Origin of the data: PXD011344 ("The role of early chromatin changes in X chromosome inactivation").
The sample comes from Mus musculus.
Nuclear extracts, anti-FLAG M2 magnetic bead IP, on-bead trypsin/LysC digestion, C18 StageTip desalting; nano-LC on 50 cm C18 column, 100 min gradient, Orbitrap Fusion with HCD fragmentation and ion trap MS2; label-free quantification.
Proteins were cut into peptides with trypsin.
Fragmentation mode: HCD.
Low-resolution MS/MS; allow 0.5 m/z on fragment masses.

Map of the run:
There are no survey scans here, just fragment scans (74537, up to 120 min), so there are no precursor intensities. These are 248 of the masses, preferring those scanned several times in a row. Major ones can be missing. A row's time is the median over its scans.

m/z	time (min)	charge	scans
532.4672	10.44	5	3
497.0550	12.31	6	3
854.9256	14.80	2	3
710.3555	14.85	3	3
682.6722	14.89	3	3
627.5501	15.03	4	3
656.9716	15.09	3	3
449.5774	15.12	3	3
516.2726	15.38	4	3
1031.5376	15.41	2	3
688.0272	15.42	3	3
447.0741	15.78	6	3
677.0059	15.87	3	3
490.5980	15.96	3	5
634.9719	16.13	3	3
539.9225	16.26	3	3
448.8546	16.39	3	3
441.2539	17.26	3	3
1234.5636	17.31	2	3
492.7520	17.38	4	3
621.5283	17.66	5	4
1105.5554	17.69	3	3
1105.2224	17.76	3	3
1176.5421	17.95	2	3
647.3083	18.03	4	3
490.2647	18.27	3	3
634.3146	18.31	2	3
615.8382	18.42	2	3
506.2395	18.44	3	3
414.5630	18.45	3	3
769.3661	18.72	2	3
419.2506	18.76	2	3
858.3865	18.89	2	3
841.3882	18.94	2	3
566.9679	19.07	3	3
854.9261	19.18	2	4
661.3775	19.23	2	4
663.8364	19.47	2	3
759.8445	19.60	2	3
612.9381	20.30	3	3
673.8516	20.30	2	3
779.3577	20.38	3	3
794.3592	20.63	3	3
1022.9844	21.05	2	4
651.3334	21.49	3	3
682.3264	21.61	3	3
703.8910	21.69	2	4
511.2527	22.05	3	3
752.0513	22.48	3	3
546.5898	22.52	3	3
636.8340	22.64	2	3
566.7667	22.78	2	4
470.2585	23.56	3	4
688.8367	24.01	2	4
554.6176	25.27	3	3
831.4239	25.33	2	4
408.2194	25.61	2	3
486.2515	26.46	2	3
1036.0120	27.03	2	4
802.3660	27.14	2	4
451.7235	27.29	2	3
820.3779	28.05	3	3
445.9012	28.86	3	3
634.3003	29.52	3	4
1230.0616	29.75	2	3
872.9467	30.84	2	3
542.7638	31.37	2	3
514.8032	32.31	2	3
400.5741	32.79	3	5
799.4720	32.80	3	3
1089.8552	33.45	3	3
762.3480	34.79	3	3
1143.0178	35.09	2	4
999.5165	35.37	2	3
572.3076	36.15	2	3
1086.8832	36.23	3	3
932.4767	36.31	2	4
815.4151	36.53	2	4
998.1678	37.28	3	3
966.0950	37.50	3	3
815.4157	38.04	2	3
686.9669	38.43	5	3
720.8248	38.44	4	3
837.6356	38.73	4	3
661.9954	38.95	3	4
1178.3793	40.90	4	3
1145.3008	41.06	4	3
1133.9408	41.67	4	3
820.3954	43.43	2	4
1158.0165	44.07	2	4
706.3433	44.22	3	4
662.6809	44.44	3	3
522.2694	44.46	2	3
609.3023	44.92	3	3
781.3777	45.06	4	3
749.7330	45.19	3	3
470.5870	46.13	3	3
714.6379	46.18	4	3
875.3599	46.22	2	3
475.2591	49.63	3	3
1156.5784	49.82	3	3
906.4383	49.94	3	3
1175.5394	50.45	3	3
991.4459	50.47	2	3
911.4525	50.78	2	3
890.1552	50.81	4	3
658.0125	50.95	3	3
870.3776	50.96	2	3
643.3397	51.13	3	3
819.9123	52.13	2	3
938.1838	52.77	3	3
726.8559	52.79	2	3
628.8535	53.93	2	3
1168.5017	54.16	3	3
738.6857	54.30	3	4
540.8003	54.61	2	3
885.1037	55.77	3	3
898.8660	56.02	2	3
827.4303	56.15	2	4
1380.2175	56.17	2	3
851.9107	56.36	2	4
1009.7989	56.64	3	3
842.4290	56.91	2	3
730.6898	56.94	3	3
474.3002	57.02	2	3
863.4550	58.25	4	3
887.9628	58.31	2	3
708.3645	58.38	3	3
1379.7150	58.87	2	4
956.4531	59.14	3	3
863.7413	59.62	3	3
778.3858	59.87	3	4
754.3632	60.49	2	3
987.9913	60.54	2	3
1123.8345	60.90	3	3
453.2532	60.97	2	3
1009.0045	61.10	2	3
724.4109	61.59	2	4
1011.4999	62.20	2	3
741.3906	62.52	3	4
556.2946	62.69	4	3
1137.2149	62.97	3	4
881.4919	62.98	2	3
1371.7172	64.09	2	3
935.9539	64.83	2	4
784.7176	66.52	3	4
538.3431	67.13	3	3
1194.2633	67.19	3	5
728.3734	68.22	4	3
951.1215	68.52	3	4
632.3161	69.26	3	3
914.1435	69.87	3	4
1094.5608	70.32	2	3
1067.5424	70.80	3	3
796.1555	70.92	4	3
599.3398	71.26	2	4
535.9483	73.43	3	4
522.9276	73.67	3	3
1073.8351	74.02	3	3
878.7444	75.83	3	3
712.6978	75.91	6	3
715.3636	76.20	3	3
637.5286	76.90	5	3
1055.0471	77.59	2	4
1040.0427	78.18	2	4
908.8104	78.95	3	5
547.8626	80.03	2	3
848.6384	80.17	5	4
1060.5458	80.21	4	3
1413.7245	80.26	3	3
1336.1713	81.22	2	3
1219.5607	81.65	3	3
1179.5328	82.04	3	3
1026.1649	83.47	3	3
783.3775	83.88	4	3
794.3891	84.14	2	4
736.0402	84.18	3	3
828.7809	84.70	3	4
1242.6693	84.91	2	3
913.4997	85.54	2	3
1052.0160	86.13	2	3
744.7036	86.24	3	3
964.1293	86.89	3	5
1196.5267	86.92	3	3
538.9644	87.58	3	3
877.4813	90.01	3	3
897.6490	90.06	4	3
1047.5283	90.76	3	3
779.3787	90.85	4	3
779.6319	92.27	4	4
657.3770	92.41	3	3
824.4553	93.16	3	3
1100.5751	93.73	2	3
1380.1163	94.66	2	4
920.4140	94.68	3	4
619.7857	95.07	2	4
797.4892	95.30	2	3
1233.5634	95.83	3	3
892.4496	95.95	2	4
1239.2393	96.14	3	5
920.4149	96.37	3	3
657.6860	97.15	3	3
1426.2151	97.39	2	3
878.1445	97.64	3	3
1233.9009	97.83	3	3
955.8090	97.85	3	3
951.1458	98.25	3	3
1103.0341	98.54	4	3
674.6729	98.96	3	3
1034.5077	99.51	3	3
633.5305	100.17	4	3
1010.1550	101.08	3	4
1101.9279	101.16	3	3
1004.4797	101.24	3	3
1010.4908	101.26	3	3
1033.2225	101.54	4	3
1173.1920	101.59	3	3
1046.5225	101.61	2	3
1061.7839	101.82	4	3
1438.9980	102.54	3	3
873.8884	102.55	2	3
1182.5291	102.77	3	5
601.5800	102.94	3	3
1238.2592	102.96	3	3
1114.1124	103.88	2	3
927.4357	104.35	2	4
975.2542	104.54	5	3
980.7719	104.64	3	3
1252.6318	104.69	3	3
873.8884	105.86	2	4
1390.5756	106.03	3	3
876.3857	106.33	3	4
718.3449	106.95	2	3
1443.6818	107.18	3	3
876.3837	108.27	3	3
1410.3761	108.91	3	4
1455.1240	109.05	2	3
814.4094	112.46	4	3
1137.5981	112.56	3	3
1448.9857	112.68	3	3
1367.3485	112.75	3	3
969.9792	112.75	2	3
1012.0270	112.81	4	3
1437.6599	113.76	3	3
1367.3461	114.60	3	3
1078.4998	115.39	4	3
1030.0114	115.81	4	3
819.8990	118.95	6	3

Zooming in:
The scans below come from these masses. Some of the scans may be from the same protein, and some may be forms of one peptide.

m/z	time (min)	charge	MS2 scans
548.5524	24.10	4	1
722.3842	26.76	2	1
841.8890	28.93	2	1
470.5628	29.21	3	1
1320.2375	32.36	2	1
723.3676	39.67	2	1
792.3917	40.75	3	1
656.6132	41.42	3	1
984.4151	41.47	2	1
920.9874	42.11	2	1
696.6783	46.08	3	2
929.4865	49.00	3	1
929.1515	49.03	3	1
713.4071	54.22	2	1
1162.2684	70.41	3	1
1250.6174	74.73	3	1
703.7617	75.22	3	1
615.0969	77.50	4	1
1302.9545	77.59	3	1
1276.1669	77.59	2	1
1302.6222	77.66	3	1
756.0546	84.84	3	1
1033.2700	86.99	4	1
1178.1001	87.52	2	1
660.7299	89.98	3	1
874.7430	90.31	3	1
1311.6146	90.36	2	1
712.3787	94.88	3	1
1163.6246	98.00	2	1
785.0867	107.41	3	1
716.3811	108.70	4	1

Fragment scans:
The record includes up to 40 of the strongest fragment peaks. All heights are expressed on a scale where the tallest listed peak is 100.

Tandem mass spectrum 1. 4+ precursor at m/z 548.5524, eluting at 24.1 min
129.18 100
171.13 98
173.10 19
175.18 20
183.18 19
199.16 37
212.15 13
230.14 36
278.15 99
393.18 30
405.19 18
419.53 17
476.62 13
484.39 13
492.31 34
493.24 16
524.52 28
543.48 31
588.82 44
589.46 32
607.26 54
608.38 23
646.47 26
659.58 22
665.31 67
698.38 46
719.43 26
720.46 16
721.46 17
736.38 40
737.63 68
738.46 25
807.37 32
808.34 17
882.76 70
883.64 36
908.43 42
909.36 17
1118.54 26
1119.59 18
Best match: VVTKPGHIIKPITAEDVDCR (prob. 99%)
Source protein: U3 small nucleolar RNA-associated protein 14 homolog A (Utp14a, Q640M1)
Fragment annotation: 278.15 (y2); 171.13 (a2); 882.76 (y16²⁺); 665.31 (y18³⁺); 607.26 (y5); 698.38 (y19³⁺); 588.82 (y16³⁺); 908.43 (y8); 736.38 (y6); 199.16 (b2); 492.31 (y4); 807.37 (y7); 393.18 (y3); 719.43 (b7); 1118.54 (y10); 608.38 (y5+i); 175.18 (y1); 1119.59 (y10+i); 909.36 (y8+i); 808.34 (y7+i); 720.46 (b7+i)

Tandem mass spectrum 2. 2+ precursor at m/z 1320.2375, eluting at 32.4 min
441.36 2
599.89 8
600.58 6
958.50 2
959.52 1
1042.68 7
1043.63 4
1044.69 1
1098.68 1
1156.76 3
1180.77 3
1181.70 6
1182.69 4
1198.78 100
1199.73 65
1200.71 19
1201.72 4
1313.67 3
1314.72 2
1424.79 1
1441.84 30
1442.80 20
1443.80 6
Best match: none found

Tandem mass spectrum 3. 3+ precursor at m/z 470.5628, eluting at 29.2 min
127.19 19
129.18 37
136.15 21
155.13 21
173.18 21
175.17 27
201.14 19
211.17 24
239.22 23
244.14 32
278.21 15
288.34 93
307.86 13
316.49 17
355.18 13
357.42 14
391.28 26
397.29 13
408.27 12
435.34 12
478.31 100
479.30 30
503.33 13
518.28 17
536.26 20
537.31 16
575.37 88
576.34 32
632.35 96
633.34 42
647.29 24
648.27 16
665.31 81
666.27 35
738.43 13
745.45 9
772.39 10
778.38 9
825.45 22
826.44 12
Best match: KDYEEIGPSICR (prob. 99%)
Source protein: Actin-related protein 3 (Actr3, Q99JY9)
Fragment annotation: 478.31 (y4); 632.35 (y6); 288.34 (y5²⁺); 575.37 (y5); 665.31 (b5); 633.34 (y6+i); 666.27 (b5+i); 244.14 (b2); 576.34 (y5+i); 479.30 (y4+i); 175.17 (y1); 391.28 (y3); 647.29 (b5-H2O); 136.15 (immonium Y); 536.26 (b4); 518.28 (b4-H2O); 278.21 (y2); 307.86 (y6-H2O²⁺); 745.45 (y7); 778.38 (b6)

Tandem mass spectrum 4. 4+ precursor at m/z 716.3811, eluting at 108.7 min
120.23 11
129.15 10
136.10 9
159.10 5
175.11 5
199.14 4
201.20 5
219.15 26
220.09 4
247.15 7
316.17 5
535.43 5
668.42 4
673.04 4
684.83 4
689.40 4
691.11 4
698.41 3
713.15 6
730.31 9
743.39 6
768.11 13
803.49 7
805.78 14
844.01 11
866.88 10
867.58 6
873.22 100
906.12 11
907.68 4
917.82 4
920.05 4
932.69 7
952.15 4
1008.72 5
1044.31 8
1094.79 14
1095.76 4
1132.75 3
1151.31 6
Best match: FVSDLLTALFRDSIQSHEESLSVLR (prob. 99%)
Source protein: Fanconi anemia group I protein homolog (Fanci, Q8K368)
Fragment annotation: 873.22 (y23³⁺); 219.15 (a2); 805.78 (y21³⁺); 1094.79 (y19²⁺); 768.11 (y20³⁺); 906.12 (y24³⁺); 120.23 (immonium F); 844.01 (y22³⁺); 866.88 (y23-H2O³⁺); 730.31 (y19³⁺); 1044.31 (y18²⁺); 247.15 (b2); 803.49 (y7); 1151.31 (y20²⁺); 1008.72 (y17²⁺); 316.17 (b3-H2O); 535.43 (y9²⁺); 175.11 (y1); 952.15 (y16²⁺)

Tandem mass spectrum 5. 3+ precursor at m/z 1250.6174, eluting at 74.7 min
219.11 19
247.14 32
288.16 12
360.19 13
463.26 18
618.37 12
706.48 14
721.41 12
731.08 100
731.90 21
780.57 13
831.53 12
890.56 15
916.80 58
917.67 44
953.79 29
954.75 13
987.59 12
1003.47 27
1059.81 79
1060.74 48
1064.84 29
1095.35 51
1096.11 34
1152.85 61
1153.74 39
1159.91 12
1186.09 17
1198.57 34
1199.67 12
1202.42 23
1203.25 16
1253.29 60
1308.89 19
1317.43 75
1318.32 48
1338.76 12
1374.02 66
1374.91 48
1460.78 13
Best match: no confident match

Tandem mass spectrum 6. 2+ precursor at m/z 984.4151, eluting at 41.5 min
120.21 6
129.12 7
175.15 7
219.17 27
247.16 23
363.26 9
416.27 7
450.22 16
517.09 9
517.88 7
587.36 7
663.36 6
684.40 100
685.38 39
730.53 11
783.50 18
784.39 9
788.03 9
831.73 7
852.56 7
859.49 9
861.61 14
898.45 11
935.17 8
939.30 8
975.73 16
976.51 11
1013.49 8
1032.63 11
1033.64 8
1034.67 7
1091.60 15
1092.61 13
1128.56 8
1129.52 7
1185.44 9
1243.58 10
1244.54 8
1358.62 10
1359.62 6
Best match: VFFDTDDDDDVPHSTSR (prob. 99%)
Source protein: E3 ubiquitin-protein ligase Praja-1 (Pja1, O55176)
Fragment annotation: 684.40 (y6); 685.38 (y6+i); 219.17 (a2); 247.16 (b2); 783.50 (y7); 975.73 (parent-H2O²⁺); 450.22 (y4); 861.61 (y15²⁺); 898.45 (y8); 730.53 (y13²⁺); 1243.58 (y11); 1358.62 (y12); 363.26 (y3); 784.39 (y7+i); 1185.44 (b10); 788.03 (y14²⁺); 935.17 (y16²⁺); 1013.49 (y9); 1244.54 (y11+i); 1128.56 (y10); 587.36 (y5); 175.15 (y1); 852.56 (y15-H2O²⁺); 1359.62 (y12+i); 120.21 (immonium F)

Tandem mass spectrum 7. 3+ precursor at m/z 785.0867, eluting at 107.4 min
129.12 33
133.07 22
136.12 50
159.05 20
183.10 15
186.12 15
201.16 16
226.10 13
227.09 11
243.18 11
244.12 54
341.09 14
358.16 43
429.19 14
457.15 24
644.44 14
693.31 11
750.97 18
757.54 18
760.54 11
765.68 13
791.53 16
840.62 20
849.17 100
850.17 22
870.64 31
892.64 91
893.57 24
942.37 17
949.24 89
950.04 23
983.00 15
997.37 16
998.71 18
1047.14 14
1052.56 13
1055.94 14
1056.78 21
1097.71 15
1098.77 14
Best match: DQNVLSPVNCWNLLLNQVKR (prob. 99%)
Source protein: SLIT-ROBO Rho GTPase-activating protein 2 (Srgap2, Q91Z67)
Fragment annotation: 849.17 (y14²⁺); 892.64 (y15²⁺); 949.24 (y16²⁺); 244.12 (b2); 358.16 (b3); 870.64 (y7); 457.15 (b4); 159.05 (immonium W); 757.54 (y6); 750.97 (y12²⁺); 998.71 (y17²⁺); 1097.71 (y9); 429.19 (a4); 644.44 (y5); 1055.94 (y18²⁺); 341.09 (b3-NH3); 226.10 (b2-H2O); 1052.56 (b10-H2O)

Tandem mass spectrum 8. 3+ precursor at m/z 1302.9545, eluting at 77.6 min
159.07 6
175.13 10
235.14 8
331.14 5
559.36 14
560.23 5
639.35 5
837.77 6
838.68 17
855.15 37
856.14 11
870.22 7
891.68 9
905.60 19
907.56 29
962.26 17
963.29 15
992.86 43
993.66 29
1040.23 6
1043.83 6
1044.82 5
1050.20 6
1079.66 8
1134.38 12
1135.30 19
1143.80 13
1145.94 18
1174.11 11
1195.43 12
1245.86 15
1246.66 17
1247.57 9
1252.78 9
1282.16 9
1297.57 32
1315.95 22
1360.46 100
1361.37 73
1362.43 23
Best match: ASDDWWEGRHNGIDGLIPHQYIVVQDTEDGVVER as its M+1 isotope (prob. 35%); or ASDDWWEGRHN(deam)GIDGLIPHQYIVVQDTEDGVVER (prob. 15%)
Source protein: SLIT-ROBO Rho GTPase-activating protein 2 (Srgap2, Q91Z67), if the peptide is right
Fragment annotation, assuming the first: 992.86 (y17²⁺); 905.60 (b16²⁺); 1246.66 (y11); 962.26 (b17²⁺); 559.36 (y5); 1134.38 (y20²⁺ or b20-H2O²⁺); 175.13 (y1); 1247.57 (y11+i); 1040.23 (y18-H2O²⁺); 560.23 (y5+i)

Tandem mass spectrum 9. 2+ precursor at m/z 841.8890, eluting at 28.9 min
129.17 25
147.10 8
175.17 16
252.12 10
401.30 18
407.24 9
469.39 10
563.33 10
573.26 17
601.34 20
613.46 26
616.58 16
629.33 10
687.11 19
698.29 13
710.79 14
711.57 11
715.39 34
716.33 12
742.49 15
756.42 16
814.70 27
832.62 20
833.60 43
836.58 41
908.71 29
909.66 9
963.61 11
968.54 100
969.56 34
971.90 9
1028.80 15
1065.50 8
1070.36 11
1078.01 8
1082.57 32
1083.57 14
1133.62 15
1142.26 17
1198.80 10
Best match: FDSNHNPEEPDIIR (prob. 99%)
Source protein: Erbin (Erbin, Q80TH2)
Fragment annotation: 968.54 (y8); 969.56 (y8+i); 715.39 (b6); 1082.57 (y9); 613.46 (y5); 601.34 (b5); 401.30 (y3); 573.26 (a5); 175.17 (y1); 742.49 (y6); 1083.57 (y9+i); 698.29 (b6-NH3); 716.33 (b6+i); 1070.36 (b9); 1065.50 (y9-NH3)

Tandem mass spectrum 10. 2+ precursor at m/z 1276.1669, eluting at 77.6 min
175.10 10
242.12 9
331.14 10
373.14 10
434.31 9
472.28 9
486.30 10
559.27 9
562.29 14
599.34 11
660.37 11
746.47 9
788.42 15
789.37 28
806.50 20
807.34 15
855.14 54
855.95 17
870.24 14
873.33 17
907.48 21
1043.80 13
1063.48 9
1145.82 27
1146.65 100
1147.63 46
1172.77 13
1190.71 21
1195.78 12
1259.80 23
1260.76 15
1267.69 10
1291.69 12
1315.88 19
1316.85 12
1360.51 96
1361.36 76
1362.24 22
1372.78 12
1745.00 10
Best match: LGYAGNTEPQFIIPSCIAIKESAK as its M+1 isotope (prob. 90%)
Source protein: Actin-related protein 3 (Actr3, Q99JY9)
Fragment annotation: 1146.65 (y11); 1147.63 (y11+i); 789.37 (b8-NH3); 1259.80 (y12); 1190.71 (y22²⁺); 806.50 (b8); 873.33 (y16²⁺); 788.42 (b8-H2O); 1260.76 (y12+i); 562.29 (y5); 1291.69 (b12); 1372.78 (y13); 660.37 (b7-NH3); 1745.00 (y16); 746.47 (y7); 559.27 (b6-NH3); 434.31 (y4)

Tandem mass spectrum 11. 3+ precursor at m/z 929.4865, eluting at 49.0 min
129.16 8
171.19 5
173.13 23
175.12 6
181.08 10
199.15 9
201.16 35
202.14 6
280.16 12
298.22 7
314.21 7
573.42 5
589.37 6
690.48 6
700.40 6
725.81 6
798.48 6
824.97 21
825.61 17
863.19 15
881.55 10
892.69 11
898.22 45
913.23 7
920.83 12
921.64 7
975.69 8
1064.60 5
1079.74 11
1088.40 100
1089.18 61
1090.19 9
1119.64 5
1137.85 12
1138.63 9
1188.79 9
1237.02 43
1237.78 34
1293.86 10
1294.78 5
Best match: TVLPTVPESQEEEVKTSQLTVQQSK as its M+1 isotope (prob. 60%); or TVLPTVPESQ(deam)EEEVKTSQLTVQQSK (prob. 20%)
Source protein: Zinc finger CCCH domain-containing protein 11A (Zc3h11a, Q6NZF1), if the peptide is right
Fragment annotation, assuming the first: 1088.40 (y19²⁺); 1237.02 (y22²⁺); 201.16 (b2); 173.13 (a2); 824.97 (y22³⁺ or b15-H2O²⁺); 1137.85 (y20²⁺); 129.16 (y1-H2O); 314.21 (b3); 725.81 (y19³⁺); 589.37 (y5); 1119.64 (y10)

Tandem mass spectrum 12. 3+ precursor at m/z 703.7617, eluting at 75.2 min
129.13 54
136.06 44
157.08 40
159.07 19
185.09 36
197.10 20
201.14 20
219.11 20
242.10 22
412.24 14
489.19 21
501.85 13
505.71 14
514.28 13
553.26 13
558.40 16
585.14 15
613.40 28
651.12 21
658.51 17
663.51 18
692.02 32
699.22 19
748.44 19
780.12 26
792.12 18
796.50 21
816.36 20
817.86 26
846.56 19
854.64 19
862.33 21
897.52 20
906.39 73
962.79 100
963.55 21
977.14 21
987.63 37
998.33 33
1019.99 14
Best match: LALSDLLGPLKPSSSLAAVKK as its M+1 isotope (prob. 99%)
Source protein: U3 small nucleolar RNA-associated protein 14 homolog A (Utp14a, Q640M1)
Fragment annotation: 962.79 (y19²⁺); 906.39 (y18²⁺); 129.13 (y1-H2O); 157.08 (a2); 987.63 (y10); 185.09 (b2); 998.33 (y20²⁺); 692.02 (y14²⁺); 613.40 (b6); 748.44 (y15²⁺); 663.51 (y13²⁺); 558.40 (y11²⁺)

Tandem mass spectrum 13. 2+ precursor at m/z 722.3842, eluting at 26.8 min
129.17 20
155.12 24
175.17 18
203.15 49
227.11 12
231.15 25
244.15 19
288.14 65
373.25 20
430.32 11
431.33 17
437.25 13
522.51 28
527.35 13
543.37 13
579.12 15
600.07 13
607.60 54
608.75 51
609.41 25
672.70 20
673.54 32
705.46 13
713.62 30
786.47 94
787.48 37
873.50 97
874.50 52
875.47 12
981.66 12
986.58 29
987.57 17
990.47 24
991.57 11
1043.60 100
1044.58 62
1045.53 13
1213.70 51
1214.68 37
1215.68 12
Best match: VMGLGLSPEEKQR (prob. 99%)
Source protein: Apoptosis-inducing factor 1, mitochondrial (Aifm1, Q9Z0X1)
Fragment annotation: 1043.60 (y9); 873.50 (y7); 786.47 (y6); 288.14 (b3); 1044.58 (y9+i); 607.60 (y11²⁺); 874.50 (y7+i); 1213.70 (y11); 203.15 (a2); 787.48 (y6+i); 1214.68 (y11+i); 713.62 (parent-H2O²⁺); 986.58 (y8); 522.51 (y9²⁺); 231.15 (b2); 373.25 (a4); 175.17 (y1); 987.57 (y8+i); 431.33 (y3); 579.12 (y10²⁺); 543.37 (y4-NH3 or a6); 437.25 (y7²⁺); 430.32 (a5)

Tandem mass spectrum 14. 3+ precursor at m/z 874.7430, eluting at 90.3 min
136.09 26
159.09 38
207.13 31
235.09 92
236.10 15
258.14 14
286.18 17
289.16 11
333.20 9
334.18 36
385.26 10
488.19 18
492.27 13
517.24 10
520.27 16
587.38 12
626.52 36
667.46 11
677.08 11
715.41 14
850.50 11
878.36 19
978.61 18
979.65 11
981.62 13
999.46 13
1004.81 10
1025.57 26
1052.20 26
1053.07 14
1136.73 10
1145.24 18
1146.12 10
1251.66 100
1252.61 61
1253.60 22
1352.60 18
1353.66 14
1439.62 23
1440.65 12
Best match: YAVWFGGSMLASTPEFYQVCHTK (prob. 99%)
Source protein: Actin-related protein 3 (Actr3, Q99JY9)
Fragment annotation: 1251.66 (y10); 235.09 (b2); 1252.61 (y10+i); 159.09 (immonium W); 334.18 (b3); 626.52 (y10²⁺); 207.13 (a2); 136.09 (immonium Y); 1052.20 (y19²⁺); 1025.57 (y8); 1439.62 (y12); 878.36 (y7); 978.61 (y18²⁺); 1352.60 (y11); 488.19 (y4); 1145.24 (y20²⁺); 520.27 (b4); 715.41 (y6); 492.27 (a4); 999.46 (b9); 1440.65 (y12+i); 587.38 (y5); 667.46 (b5); 677.08 (y11²⁺); 385.26 (y3)

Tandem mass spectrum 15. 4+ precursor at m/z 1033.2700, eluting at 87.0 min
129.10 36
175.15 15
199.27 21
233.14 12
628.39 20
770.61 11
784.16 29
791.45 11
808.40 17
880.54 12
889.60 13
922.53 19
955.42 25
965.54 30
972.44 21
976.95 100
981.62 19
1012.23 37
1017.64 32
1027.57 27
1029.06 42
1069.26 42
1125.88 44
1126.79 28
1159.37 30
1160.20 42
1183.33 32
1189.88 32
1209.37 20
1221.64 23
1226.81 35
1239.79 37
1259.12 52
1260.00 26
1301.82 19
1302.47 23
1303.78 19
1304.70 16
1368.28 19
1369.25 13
Best match: LIKNNASTDYDLSDKSINPLGGFVHYGEVTNDFIMLK as its M+1 isotope (prob. 60%); or LIKNNASTDYDLSDKSIN(deam)PLGGFVHYGEVTNDFIMLK (prob. 15%); or LIKNN(deam)ASTDYDLSDKSINPLGGFVHYGEVTNDFIMLK (prob. 5%); or LIKN(deam)NASTDYDLSDKSINPLGGFVHYGEVTNDFIMLK (prob. 5%)
Source protein: Large ribosomal subunit protein uL3 (Rpl3, P27659)
Fragment annotation, assuming the first: 1259.12 (y34³⁺); 1125.88 (y20²⁺); 1069.26 (y19²⁺); 1160.20 (b32³⁺); 129.10 (y1-H2O); 1017.64 (b28³⁺); 965.54 (y26³⁺); 1159.37 (b22²⁺ or y31³⁺); 784.16 (y13²⁺); 955.42 (b26³⁺); 199.27 (a2); 1209.37 (b33³⁺ or y10); 981.62 (y8); 1301.82 (y35³⁺); 880.54 (y7)

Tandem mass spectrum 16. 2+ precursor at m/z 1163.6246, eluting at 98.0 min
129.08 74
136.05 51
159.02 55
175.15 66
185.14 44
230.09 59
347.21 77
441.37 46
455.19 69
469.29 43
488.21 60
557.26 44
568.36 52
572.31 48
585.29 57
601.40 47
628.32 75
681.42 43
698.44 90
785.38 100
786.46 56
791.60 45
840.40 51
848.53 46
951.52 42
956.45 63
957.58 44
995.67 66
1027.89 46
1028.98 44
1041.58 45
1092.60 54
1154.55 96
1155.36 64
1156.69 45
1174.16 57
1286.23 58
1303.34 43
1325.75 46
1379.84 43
Best match: KDQNVLSPVNCWNLLLNQVK as its M+1 isotope (prob. 90%)
Source protein: SLIT-ROBO Rho GTPase-activating protein 2 (Srgap2, Q91Z67)
Fragment annotation: 785.38 (b7); 698.44 (b6); 129.08 (y1-H2O); 488.21 (y4); 585.29 (b5); 786.46 (b7+i); 159.02 (immonium W); 601.40 (y5); 1041.58 (y18²⁺); 557.26 (a5)

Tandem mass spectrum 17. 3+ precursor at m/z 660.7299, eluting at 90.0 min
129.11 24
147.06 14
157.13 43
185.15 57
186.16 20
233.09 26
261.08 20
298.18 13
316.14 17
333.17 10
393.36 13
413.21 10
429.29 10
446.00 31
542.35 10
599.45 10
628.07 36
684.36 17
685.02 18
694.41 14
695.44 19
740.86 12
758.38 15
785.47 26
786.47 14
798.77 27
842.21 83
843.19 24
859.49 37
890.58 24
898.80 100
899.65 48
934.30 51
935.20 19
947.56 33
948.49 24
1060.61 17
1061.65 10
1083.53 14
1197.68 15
Best match: LALSDLLGPLKPSSSLAAVK (prob. 99%)
Source protein: U3 small nucleolar RNA-associated protein 14 homolog A (Utp14a, Q640M1)
Fragment annotation: 898.80 (y18²⁺); 842.21 (y17²⁺); 185.15 (b2); 934.30 (y19²⁺); 157.13 (a2); 859.49 (y9); 628.07 (y13²⁺); 798.77 (y16²⁺); 129.11 (y1-H2O); 684.36 (y14²⁺); 1197.68 (y12); 147.06 (y1); 298.18 (b3); 740.86 (y15²⁺ or b15²⁺); 599.45 (y12²⁺ or y18³⁺)

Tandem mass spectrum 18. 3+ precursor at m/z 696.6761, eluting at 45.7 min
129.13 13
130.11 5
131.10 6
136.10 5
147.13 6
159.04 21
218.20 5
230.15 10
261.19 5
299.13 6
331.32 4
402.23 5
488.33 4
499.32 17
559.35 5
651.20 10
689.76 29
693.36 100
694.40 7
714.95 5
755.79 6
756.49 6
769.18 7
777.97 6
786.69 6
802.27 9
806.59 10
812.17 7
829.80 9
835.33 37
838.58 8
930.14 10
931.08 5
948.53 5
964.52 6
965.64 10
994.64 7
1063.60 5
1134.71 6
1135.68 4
Best match: TGASCPSGGHVADIYLANINK (prob. 99%)
Source protein: SLIT-ROBO Rho GTPase-activating protein 2 (Srgap2, Q91Z67)
Fragment annotation: 835.33 (y7 or y16²⁺); 159.04 (b2); 499.32 (b6-H2O); 129.13 (y1-H2O); 930.14 (y18²⁺); 230.15 (b3); 965.64 (y19²⁺); 756.49 (b16-H2O²⁺); 1134.71 (y10); 299.13 (b4-H2O); 147.13 (y1); 786.69 (y15²⁺); 136.10 (immonium Y); 402.23 (b5-H2O); 1063.60 (y9); 261.19 (y2); 559.35 (y5); 948.53 (y8); 1135.68 (y10+i); 488.33 (y4)

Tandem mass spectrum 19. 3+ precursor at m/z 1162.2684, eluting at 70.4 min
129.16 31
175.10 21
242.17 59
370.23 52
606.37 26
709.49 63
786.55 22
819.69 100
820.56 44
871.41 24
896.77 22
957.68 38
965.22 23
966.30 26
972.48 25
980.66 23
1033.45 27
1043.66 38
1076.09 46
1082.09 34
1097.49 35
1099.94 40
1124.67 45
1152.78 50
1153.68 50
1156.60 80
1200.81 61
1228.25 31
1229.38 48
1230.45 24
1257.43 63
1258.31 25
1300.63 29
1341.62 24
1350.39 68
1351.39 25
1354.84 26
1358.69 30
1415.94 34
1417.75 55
Best match: LQQLTAMWLSDNQSKPLIPLQKETDTETQK (prob. 90%)
Source protein: Erbin (Erbin, Q80TH2)
Fragment annotation: 1156.60 (parent-H2O³⁺); 1350.39 (y23²⁺); 1257.43 (y22²⁺); 709.49 (y12²⁺); 1200.81 (y21²⁺); 242.17 (b2); 1417.75 (y12); 370.23 (b3); 1124.67 (y29³⁺); 1099.94 (y19²⁺); 1415.94 (y24²⁺); 1082.09 (y28³⁺); 129.16 (y1-H2O); 1033.45 (y27-H2O³⁺ or y18-H2O²⁺); 606.37 (y5); 972.48 (b8); 871.41 (y15²⁺); 1341.62 (y23-H2O²⁺ or y23-NH3²⁺); 786.55 (b7)

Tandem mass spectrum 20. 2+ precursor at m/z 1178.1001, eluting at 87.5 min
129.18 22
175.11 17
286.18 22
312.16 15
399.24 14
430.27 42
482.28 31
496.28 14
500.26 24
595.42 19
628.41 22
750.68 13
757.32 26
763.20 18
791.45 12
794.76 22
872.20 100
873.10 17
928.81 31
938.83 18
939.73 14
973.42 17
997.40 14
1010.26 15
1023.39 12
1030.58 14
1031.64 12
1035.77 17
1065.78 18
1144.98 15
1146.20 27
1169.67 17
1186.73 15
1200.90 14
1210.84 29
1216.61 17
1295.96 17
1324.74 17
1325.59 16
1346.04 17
Best match: AVDLTLPGWGEWGGMNLKPSAR (prob. 99%)
Source protein: U3 small nucleolar RNA-associated protein 14 homolog A (Utp14a, Q640M1)
Fragment annotation: 872.20 (y16²⁺); 430.27 (y4); 928.81 (y17²⁺); 482.28 (b5-H2O); 500.26 (b5); 286.18 (b3); 595.42 (b6-H2O); 175.11 (y1); 1035.77 (y19²⁺); 973.42 (y9); 1216.61 (y11); 1030.58 (y10); 399.24 (b4)

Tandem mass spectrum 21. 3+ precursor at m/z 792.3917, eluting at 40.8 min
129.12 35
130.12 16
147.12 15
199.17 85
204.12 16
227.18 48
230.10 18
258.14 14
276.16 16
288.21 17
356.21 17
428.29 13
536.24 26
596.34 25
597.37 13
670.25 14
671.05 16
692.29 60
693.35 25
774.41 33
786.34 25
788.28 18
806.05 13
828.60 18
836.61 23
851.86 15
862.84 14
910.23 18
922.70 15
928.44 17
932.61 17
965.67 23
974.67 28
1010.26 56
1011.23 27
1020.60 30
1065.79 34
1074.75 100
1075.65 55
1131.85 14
Best match: LLEAEQRAENAETQVGVMEEK as its M+1 isotope (prob. 90%)
Source protein: Pleckstrin homology domain-containing family H member 1 (Plekhh1, Q80TI1)
Fragment annotation: 1074.75 (y19²⁺); 199.17 (a2); 692.29 (y6); 1010.26 (y18²⁺); 227.18 (b2); 129.12 (y1-H2O); 774.41 (y7-NH3); 1020.60 (y9); 974.67 (y17²⁺); 536.24 (y4); 693.35 (y6+i); 786.34 (parent-H2O³⁺); 965.67 (y17-H2O²⁺); 910.23 (y16²⁺); 356.21 (b3); 276.16 (y2); 147.12 (y1); 258.14 (y2-H2O)

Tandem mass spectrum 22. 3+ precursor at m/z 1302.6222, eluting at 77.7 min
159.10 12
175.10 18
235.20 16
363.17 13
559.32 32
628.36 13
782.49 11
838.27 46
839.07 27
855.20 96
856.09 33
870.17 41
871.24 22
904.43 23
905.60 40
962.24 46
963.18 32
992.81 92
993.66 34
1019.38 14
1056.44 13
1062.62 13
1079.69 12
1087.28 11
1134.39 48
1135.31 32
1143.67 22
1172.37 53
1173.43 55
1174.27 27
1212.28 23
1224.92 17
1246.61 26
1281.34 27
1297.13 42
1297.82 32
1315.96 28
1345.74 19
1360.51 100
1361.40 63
Best match: ASDDWWEGRHNGIDGLIPHQYIVVQDTEDGVVER (prob. 90%)
Source protein: SLIT-ROBO Rho GTPase-activating protein 2 (Srgap2, Q91Z67)
Fragment annotation: 992.81 (y17²⁺); 1173.43 (y30³⁺); 1134.39 (y20²⁺); 962.24 (b17²⁺); 905.60 (b16²⁺); 559.32 (y5); 1281.34 (b22²⁺); 1246.61 (y11); 904.43 (y8); 1345.74 (y12); 175.10 (y1); 1224.92 (b21²⁺); 1019.38 (y9)

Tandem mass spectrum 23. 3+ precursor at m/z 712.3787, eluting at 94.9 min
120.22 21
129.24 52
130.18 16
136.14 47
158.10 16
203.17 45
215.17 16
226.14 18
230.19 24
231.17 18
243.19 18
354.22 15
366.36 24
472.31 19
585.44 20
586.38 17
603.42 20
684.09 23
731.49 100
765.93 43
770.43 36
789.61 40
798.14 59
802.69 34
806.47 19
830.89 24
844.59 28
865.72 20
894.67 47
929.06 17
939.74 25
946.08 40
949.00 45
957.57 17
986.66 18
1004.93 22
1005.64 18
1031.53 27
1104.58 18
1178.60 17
Best match: LGYAGNTEPQFIIPSCIAIK (prob. 90%)
Source protein: Actin-related protein 3 (Actr3, Q99JY9)
Fragment annotation: 731.49 (y7); 129.24 (y1-H2O); 136.14 (immonium Y); 203.17 (b4²⁺); 844.59 (y8); 1031.53 (b10); 939.74 (y9-H2O); 366.36 (y7²⁺); 120.22 (immonium F); 806.47 (b8); 1104.58 (y10); 243.19 (y2-NH3); 957.57 (y9); 1178.60 (b11)

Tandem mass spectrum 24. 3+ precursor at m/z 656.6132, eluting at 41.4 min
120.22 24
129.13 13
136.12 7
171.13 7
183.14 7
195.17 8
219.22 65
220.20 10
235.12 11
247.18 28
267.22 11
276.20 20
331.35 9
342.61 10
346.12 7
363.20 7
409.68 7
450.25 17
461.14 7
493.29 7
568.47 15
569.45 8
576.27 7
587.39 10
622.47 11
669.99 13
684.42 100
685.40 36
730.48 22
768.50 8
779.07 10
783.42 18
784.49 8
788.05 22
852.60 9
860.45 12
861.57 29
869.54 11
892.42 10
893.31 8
Same neutral mass as scan 6, at another charge and at about the same time. The peaks in common include that scan's y3, y4, y5, y6, y7, y13²⁺, y14²⁺ and y15²⁺.
Best match: VFFDTDDDDDVPHSTSR (prob. 99%)
Source protein: E3 ubiquitin-protein ligase Praja-1 (Pja1, O55176)
Fragment annotation: 684.42 (y6); 219.22 (a2); 685.40 (y6+i); 861.57 (y15²⁺); 247.18 (b2); 120.22 (immonium F); 730.48 (y13²⁺); 788.05 (y14²⁺); 783.42 (y7); 450.25 (y4); 622.47 (y11²⁺); 587.39 (y5); 779.07 (y14-H2O²⁺); 342.61 (y6²⁺); 852.60 (y15-H2O²⁺); 784.49 (y7+i); 363.20 (y3); 346.12 (y3-NH3)

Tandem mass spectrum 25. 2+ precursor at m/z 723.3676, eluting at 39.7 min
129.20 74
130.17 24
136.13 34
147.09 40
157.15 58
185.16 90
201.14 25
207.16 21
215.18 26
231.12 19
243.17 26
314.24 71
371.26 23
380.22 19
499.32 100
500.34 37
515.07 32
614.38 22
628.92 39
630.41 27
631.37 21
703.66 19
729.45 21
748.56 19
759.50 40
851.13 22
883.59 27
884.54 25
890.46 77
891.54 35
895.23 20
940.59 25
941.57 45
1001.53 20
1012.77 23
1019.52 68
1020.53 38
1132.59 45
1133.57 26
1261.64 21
Best match: LAELEMENQQLK (prob. 99%)
Source protein: Pleckstrin homology domain-containing family H member 1 (Plekhh1, Q80TI1)
Fragment annotation: 499.32 (y4-NH3); 185.16 (b2); 890.46 (y7); 129.20 (y1-H2O); 314.24 (b3); 1019.52 (y8); 157.15 (a2); 1132.59 (y9); 147.09 (y1); 759.50 (y6); 1020.53 (y8+i); 500.34 (y4-NH3+i); 891.54 (y7+i); 630.41 (y5); 1133.57 (y9+i); 243.17 (y2-NH3); 371.26 (y3-NH3 or y6-H2O²⁺); 1261.64 (y10); 1001.53 (y8-H2O); 380.22 (y6²⁺)

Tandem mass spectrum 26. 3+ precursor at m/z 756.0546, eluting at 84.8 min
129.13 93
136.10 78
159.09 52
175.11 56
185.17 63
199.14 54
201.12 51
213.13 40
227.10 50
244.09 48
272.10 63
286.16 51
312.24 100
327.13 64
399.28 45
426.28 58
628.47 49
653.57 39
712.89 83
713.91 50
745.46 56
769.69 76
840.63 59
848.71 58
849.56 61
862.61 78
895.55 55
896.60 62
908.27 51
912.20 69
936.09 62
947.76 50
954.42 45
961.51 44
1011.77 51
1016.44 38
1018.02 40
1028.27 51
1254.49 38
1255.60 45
Best match: ENTVVWIAVNEDGVSILDHR (prob. 99%)
Source protein: Pleckstrin homology domain-containing family H member 1 (Plekhh1, Q80TI1)
Fragment annotation: 312.24 (y2); 712.89 (y13²⁺); 862.61 (y15²⁺); 769.69 (y14²⁺); 912.20 (y16²⁺); 896.60 (y8); 175.11 (y1); 159.09 (immonium W); 244.09 (b2); 1255.60 (b11); 961.51 (y17²⁺); 653.57 (y5); 1254.49 (y11)

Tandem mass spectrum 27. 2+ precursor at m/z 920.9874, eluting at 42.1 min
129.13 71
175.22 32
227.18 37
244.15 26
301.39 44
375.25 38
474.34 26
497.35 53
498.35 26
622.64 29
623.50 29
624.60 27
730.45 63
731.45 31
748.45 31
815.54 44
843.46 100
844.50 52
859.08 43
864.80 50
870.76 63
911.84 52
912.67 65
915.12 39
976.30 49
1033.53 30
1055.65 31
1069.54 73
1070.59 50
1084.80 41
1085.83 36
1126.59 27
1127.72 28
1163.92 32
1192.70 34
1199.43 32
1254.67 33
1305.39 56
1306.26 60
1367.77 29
Best match: (pyro)-QAVGPGGVHSGPVQIVNNK (prob. 90%)
Source protein: Prostate tumor-overexpressed gene 1 protein homolog (Ptov1, Q91VU8)
Fragment annotation: 129.13 (y1-H2O); 911.84 (parent-H2O²⁺); 375.25 (y3); 1192.70 (y11); 1254.67 (b14); 1055.65 (y10); 1367.77 (b15); 1126.59 (b13); 474.34 (y4); 244.15 (y2-NH3)

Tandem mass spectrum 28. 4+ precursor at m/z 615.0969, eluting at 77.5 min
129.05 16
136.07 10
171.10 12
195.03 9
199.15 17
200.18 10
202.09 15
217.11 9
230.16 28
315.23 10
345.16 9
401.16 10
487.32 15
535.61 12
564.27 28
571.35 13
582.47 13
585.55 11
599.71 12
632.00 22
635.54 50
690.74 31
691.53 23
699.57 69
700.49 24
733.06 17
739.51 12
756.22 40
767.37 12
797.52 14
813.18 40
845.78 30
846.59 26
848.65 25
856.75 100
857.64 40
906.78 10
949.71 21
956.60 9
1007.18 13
Best match: no reliable match

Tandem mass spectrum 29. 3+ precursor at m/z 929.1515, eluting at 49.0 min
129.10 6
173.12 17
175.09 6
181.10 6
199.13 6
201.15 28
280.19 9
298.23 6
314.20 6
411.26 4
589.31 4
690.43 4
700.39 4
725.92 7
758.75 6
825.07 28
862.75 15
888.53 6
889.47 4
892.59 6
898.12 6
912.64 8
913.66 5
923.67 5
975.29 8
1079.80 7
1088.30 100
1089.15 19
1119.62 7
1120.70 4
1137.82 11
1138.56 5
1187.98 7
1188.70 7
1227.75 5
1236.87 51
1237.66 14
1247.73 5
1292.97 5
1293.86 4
Best match: TVLPTVPESQEEEVKTSQLTVQQSK (prob. 90%)
Source protein: Zinc finger CCCH domain-containing protein 11A (Zc3h11a, Q6NZF1)
Fragment annotation: 1088.30 (y19²⁺); 1236.87 (y22²⁺); 201.15 (b2); 825.07 (b15-H2O²⁺ or y22³⁺); 173.12 (a2); 862.75 (y23³⁺); 1137.82 (y20²⁺); 975.29 (y17²⁺); 1119.62 (y10); 725.92 (y19³⁺); 1187.98 (y21²⁺); 314.20 (b3); 129.10 (y1-H2O); 1227.75 (y22-H2O²⁺); 1247.73 (y11); 589.31 (y5); 1120.70 (y10+i); 411.26 (b4)

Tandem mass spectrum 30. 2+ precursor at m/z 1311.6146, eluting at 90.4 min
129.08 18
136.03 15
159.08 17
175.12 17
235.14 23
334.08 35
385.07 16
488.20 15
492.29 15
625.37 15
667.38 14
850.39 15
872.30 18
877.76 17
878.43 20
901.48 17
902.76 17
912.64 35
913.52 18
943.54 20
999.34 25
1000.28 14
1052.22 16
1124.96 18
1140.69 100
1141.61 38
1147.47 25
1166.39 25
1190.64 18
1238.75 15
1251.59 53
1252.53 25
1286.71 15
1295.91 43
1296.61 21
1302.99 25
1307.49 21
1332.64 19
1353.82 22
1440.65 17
The same neutral mass as scan 14, at another charge and at about the same time. Recurring here: scan 14's b2, b3, b5, b9, y4, y7, y10 and y19²⁺.
Best match: YAVWFGGSMLASTPEFYQVCHTK (prob. 99%)
Source protein: Actin-related protein 3 (Actr3, Q99JY9)
Fragment annotation: 1251.59 (y10); 912.64 (y16-H2O²⁺); 334.08 (b3); 999.34 (b9); 1252.53 (y10+i); 235.14 (b2); 878.43 (y7); 129.08 (y1-H2O); 159.08 (immonium W); 1052.22 (y19²⁺); 488.20 (y4); 492.29 (a4); 850.39 (b8-H2O); 1238.75 (b22²⁺); 1000.28 (b9+i); 667.38 (b5)

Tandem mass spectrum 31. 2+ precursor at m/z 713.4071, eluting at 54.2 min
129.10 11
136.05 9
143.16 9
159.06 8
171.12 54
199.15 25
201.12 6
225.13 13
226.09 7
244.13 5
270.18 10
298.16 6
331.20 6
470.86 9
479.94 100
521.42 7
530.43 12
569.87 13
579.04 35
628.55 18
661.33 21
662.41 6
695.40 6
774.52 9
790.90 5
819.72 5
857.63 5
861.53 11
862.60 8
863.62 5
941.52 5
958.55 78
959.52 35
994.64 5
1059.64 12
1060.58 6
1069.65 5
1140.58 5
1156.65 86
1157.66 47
Best match: VAVPTPSLGTLQSR (prob. 99%)
Source protein: Pleckstrin homology domain-containing family H member 1 (Plekhh1, Q80TI1)
Fragment annotation: 479.94 (y9²⁺); 1156.65 (y11); 958.55 (y9); 171.12 (b2); 1157.66 (y11+i); 579.04 (y11²⁺); 959.52 (y9+i); 661.33 (y6); 628.55 (y12²⁺); 569.87 (y11-H2O²⁺); 530.43 (y10²⁺); 1059.64 (y10); 861.53 (y8); 270.18 (b3); 143.16 (a2); 774.52 (y7); 470.86 (y9-H2O²⁺); 862.60 (y8+i); 521.42 (y10-H2O²⁺); 662.41 (y6+i); 1060.58 (y10+i); 941.52 (y9-NH3); 244.13 (y2-H2O)

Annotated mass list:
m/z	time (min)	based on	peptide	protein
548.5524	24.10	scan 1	VVTKPGHIIKPITAEDVDCR	Utp14a
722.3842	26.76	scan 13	VMGLGLSPEEKQR	Aifm1
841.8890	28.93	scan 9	FDSNHNPEEPDIIR	Erbin
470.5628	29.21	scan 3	KDYEEIGPSICR	Actr3
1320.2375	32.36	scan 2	unlabelled	-
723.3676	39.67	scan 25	LAELEMENQQLK	Plekhh1
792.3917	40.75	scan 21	LLEAEQRAENAETQVGVMEEK as its M+1 isotope	Plekhh1
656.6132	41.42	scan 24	VFFDTDDDDDVPHSTSR	Pja1
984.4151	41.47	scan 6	VFFDTDDDDDVPHSTSR	Pja1
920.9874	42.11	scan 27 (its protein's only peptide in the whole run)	(pyro)-QAVGPGGVHSGPVQIVNNK	Ptov1 (rests on one peptide)
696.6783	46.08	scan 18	TGASCPSGGHVADIYLANINK	Srgap2
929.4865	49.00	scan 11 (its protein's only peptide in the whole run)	TVLPTVPESQEEEVKTSQLTVQQSK as its M+1 isotope (uncertain)	Zc3h11a, if the peptide is right (rests on one peptide)
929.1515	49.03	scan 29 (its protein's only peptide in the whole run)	TVLPTVPESQEEEVKTSQLTVQQSK	Zc3h11a (rests on one peptide)
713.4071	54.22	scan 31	VAVPTPSLGTLQSR	Plekhh1
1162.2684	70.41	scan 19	LQQLTAMWLSDNQSKPLIPLQKETDTETQK	Erbin
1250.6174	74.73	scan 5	unlabelled	-
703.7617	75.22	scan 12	LALSDLLGPLKPSSSLAAVKK as its M+1 isotope	Utp14a
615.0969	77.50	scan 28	unlabelled	-
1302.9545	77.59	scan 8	ASDDWWEGRHNGIDGLIPHQYIVVQDTEDGVVER as its M+1 isotope (only a guess)	Srgap2, if the peptide is right
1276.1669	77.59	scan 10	LGYAGNTEPQFIIPSCIAIKESAK as its M+1 isotope	Actr3
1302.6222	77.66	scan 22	ASDDWWEGRHNGIDGLIPHQYIVVQDTEDGVVER	Srgap2
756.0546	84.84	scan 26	ENTVVWIAVNEDGVSILDHR	Plekhh1
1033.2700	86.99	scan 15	LIKNNASTDYDLSDKSINPLGGFVHYGEVTNDFIMLK as its M+1 isotope (modification uncertain)	Rpl3
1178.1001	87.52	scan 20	AVDLTLPGWGEWGGMNLKPSAR	Utp14a
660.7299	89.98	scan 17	LALSDLLGPLKPSSSLAAVK	Utp14a
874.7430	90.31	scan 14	YAVWFGGSMLASTPEFYQVCHTK	Actr3
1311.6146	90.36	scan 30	YAVWFGGSMLASTPEFYQVCHTK	Actr3
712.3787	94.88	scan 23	LGYAGNTEPQFIIPSCIAIK	Actr3
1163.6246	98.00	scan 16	KDQNVLSPVNCWNLLLNQVK as its M+1 isotope	Srgap2
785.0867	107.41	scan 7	DQNVLSPVNCWNLLLNQVKR	Srgap2
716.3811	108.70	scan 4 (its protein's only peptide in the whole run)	FVSDLLTALFRDSIQSHEESLSVLR	Fanci (rests on one peptide)

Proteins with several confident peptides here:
- Scans 1, 12, 17 and 20: 4 peptides of U3 small nucleolar RNA-associated protein 14 homolog A (Utp14a, Q640M1). These scans cover residues 85-105, 620-641 and 718-737 of its 767 residues.
- Scans 3, 10, 14, 23 and 30: 4 peptides of Actin-related protein 3 (Actr3, Q99JY9). These scans cover residues 19-42 and 375-409 of its 418 residues.
- Scans 7, 16, 18 and 22: 4 peptides of SLIT-ROBO Rho GTPase-activating protein 2 (Srgap2, Q91Z67). These scans cover residues 88-108, 761-794 and 816-836 of its 1071 residues. Scan 8 may belong here too.
- Scans 9 and 19: 2 peptides of Erbin (Erbin, Q80TH2). These scans cover residues 390-419 and 943-956 of its 1402 residues.
- Scans 21, 25, 26 and 31: 4 peptides of Pleckstrin homology domain-containing family H member 1 (Plekhh1, Q80TI1). These scans cover residues 49-69, 138-149, 212-225 and 1235-1254 of its 1356 residues.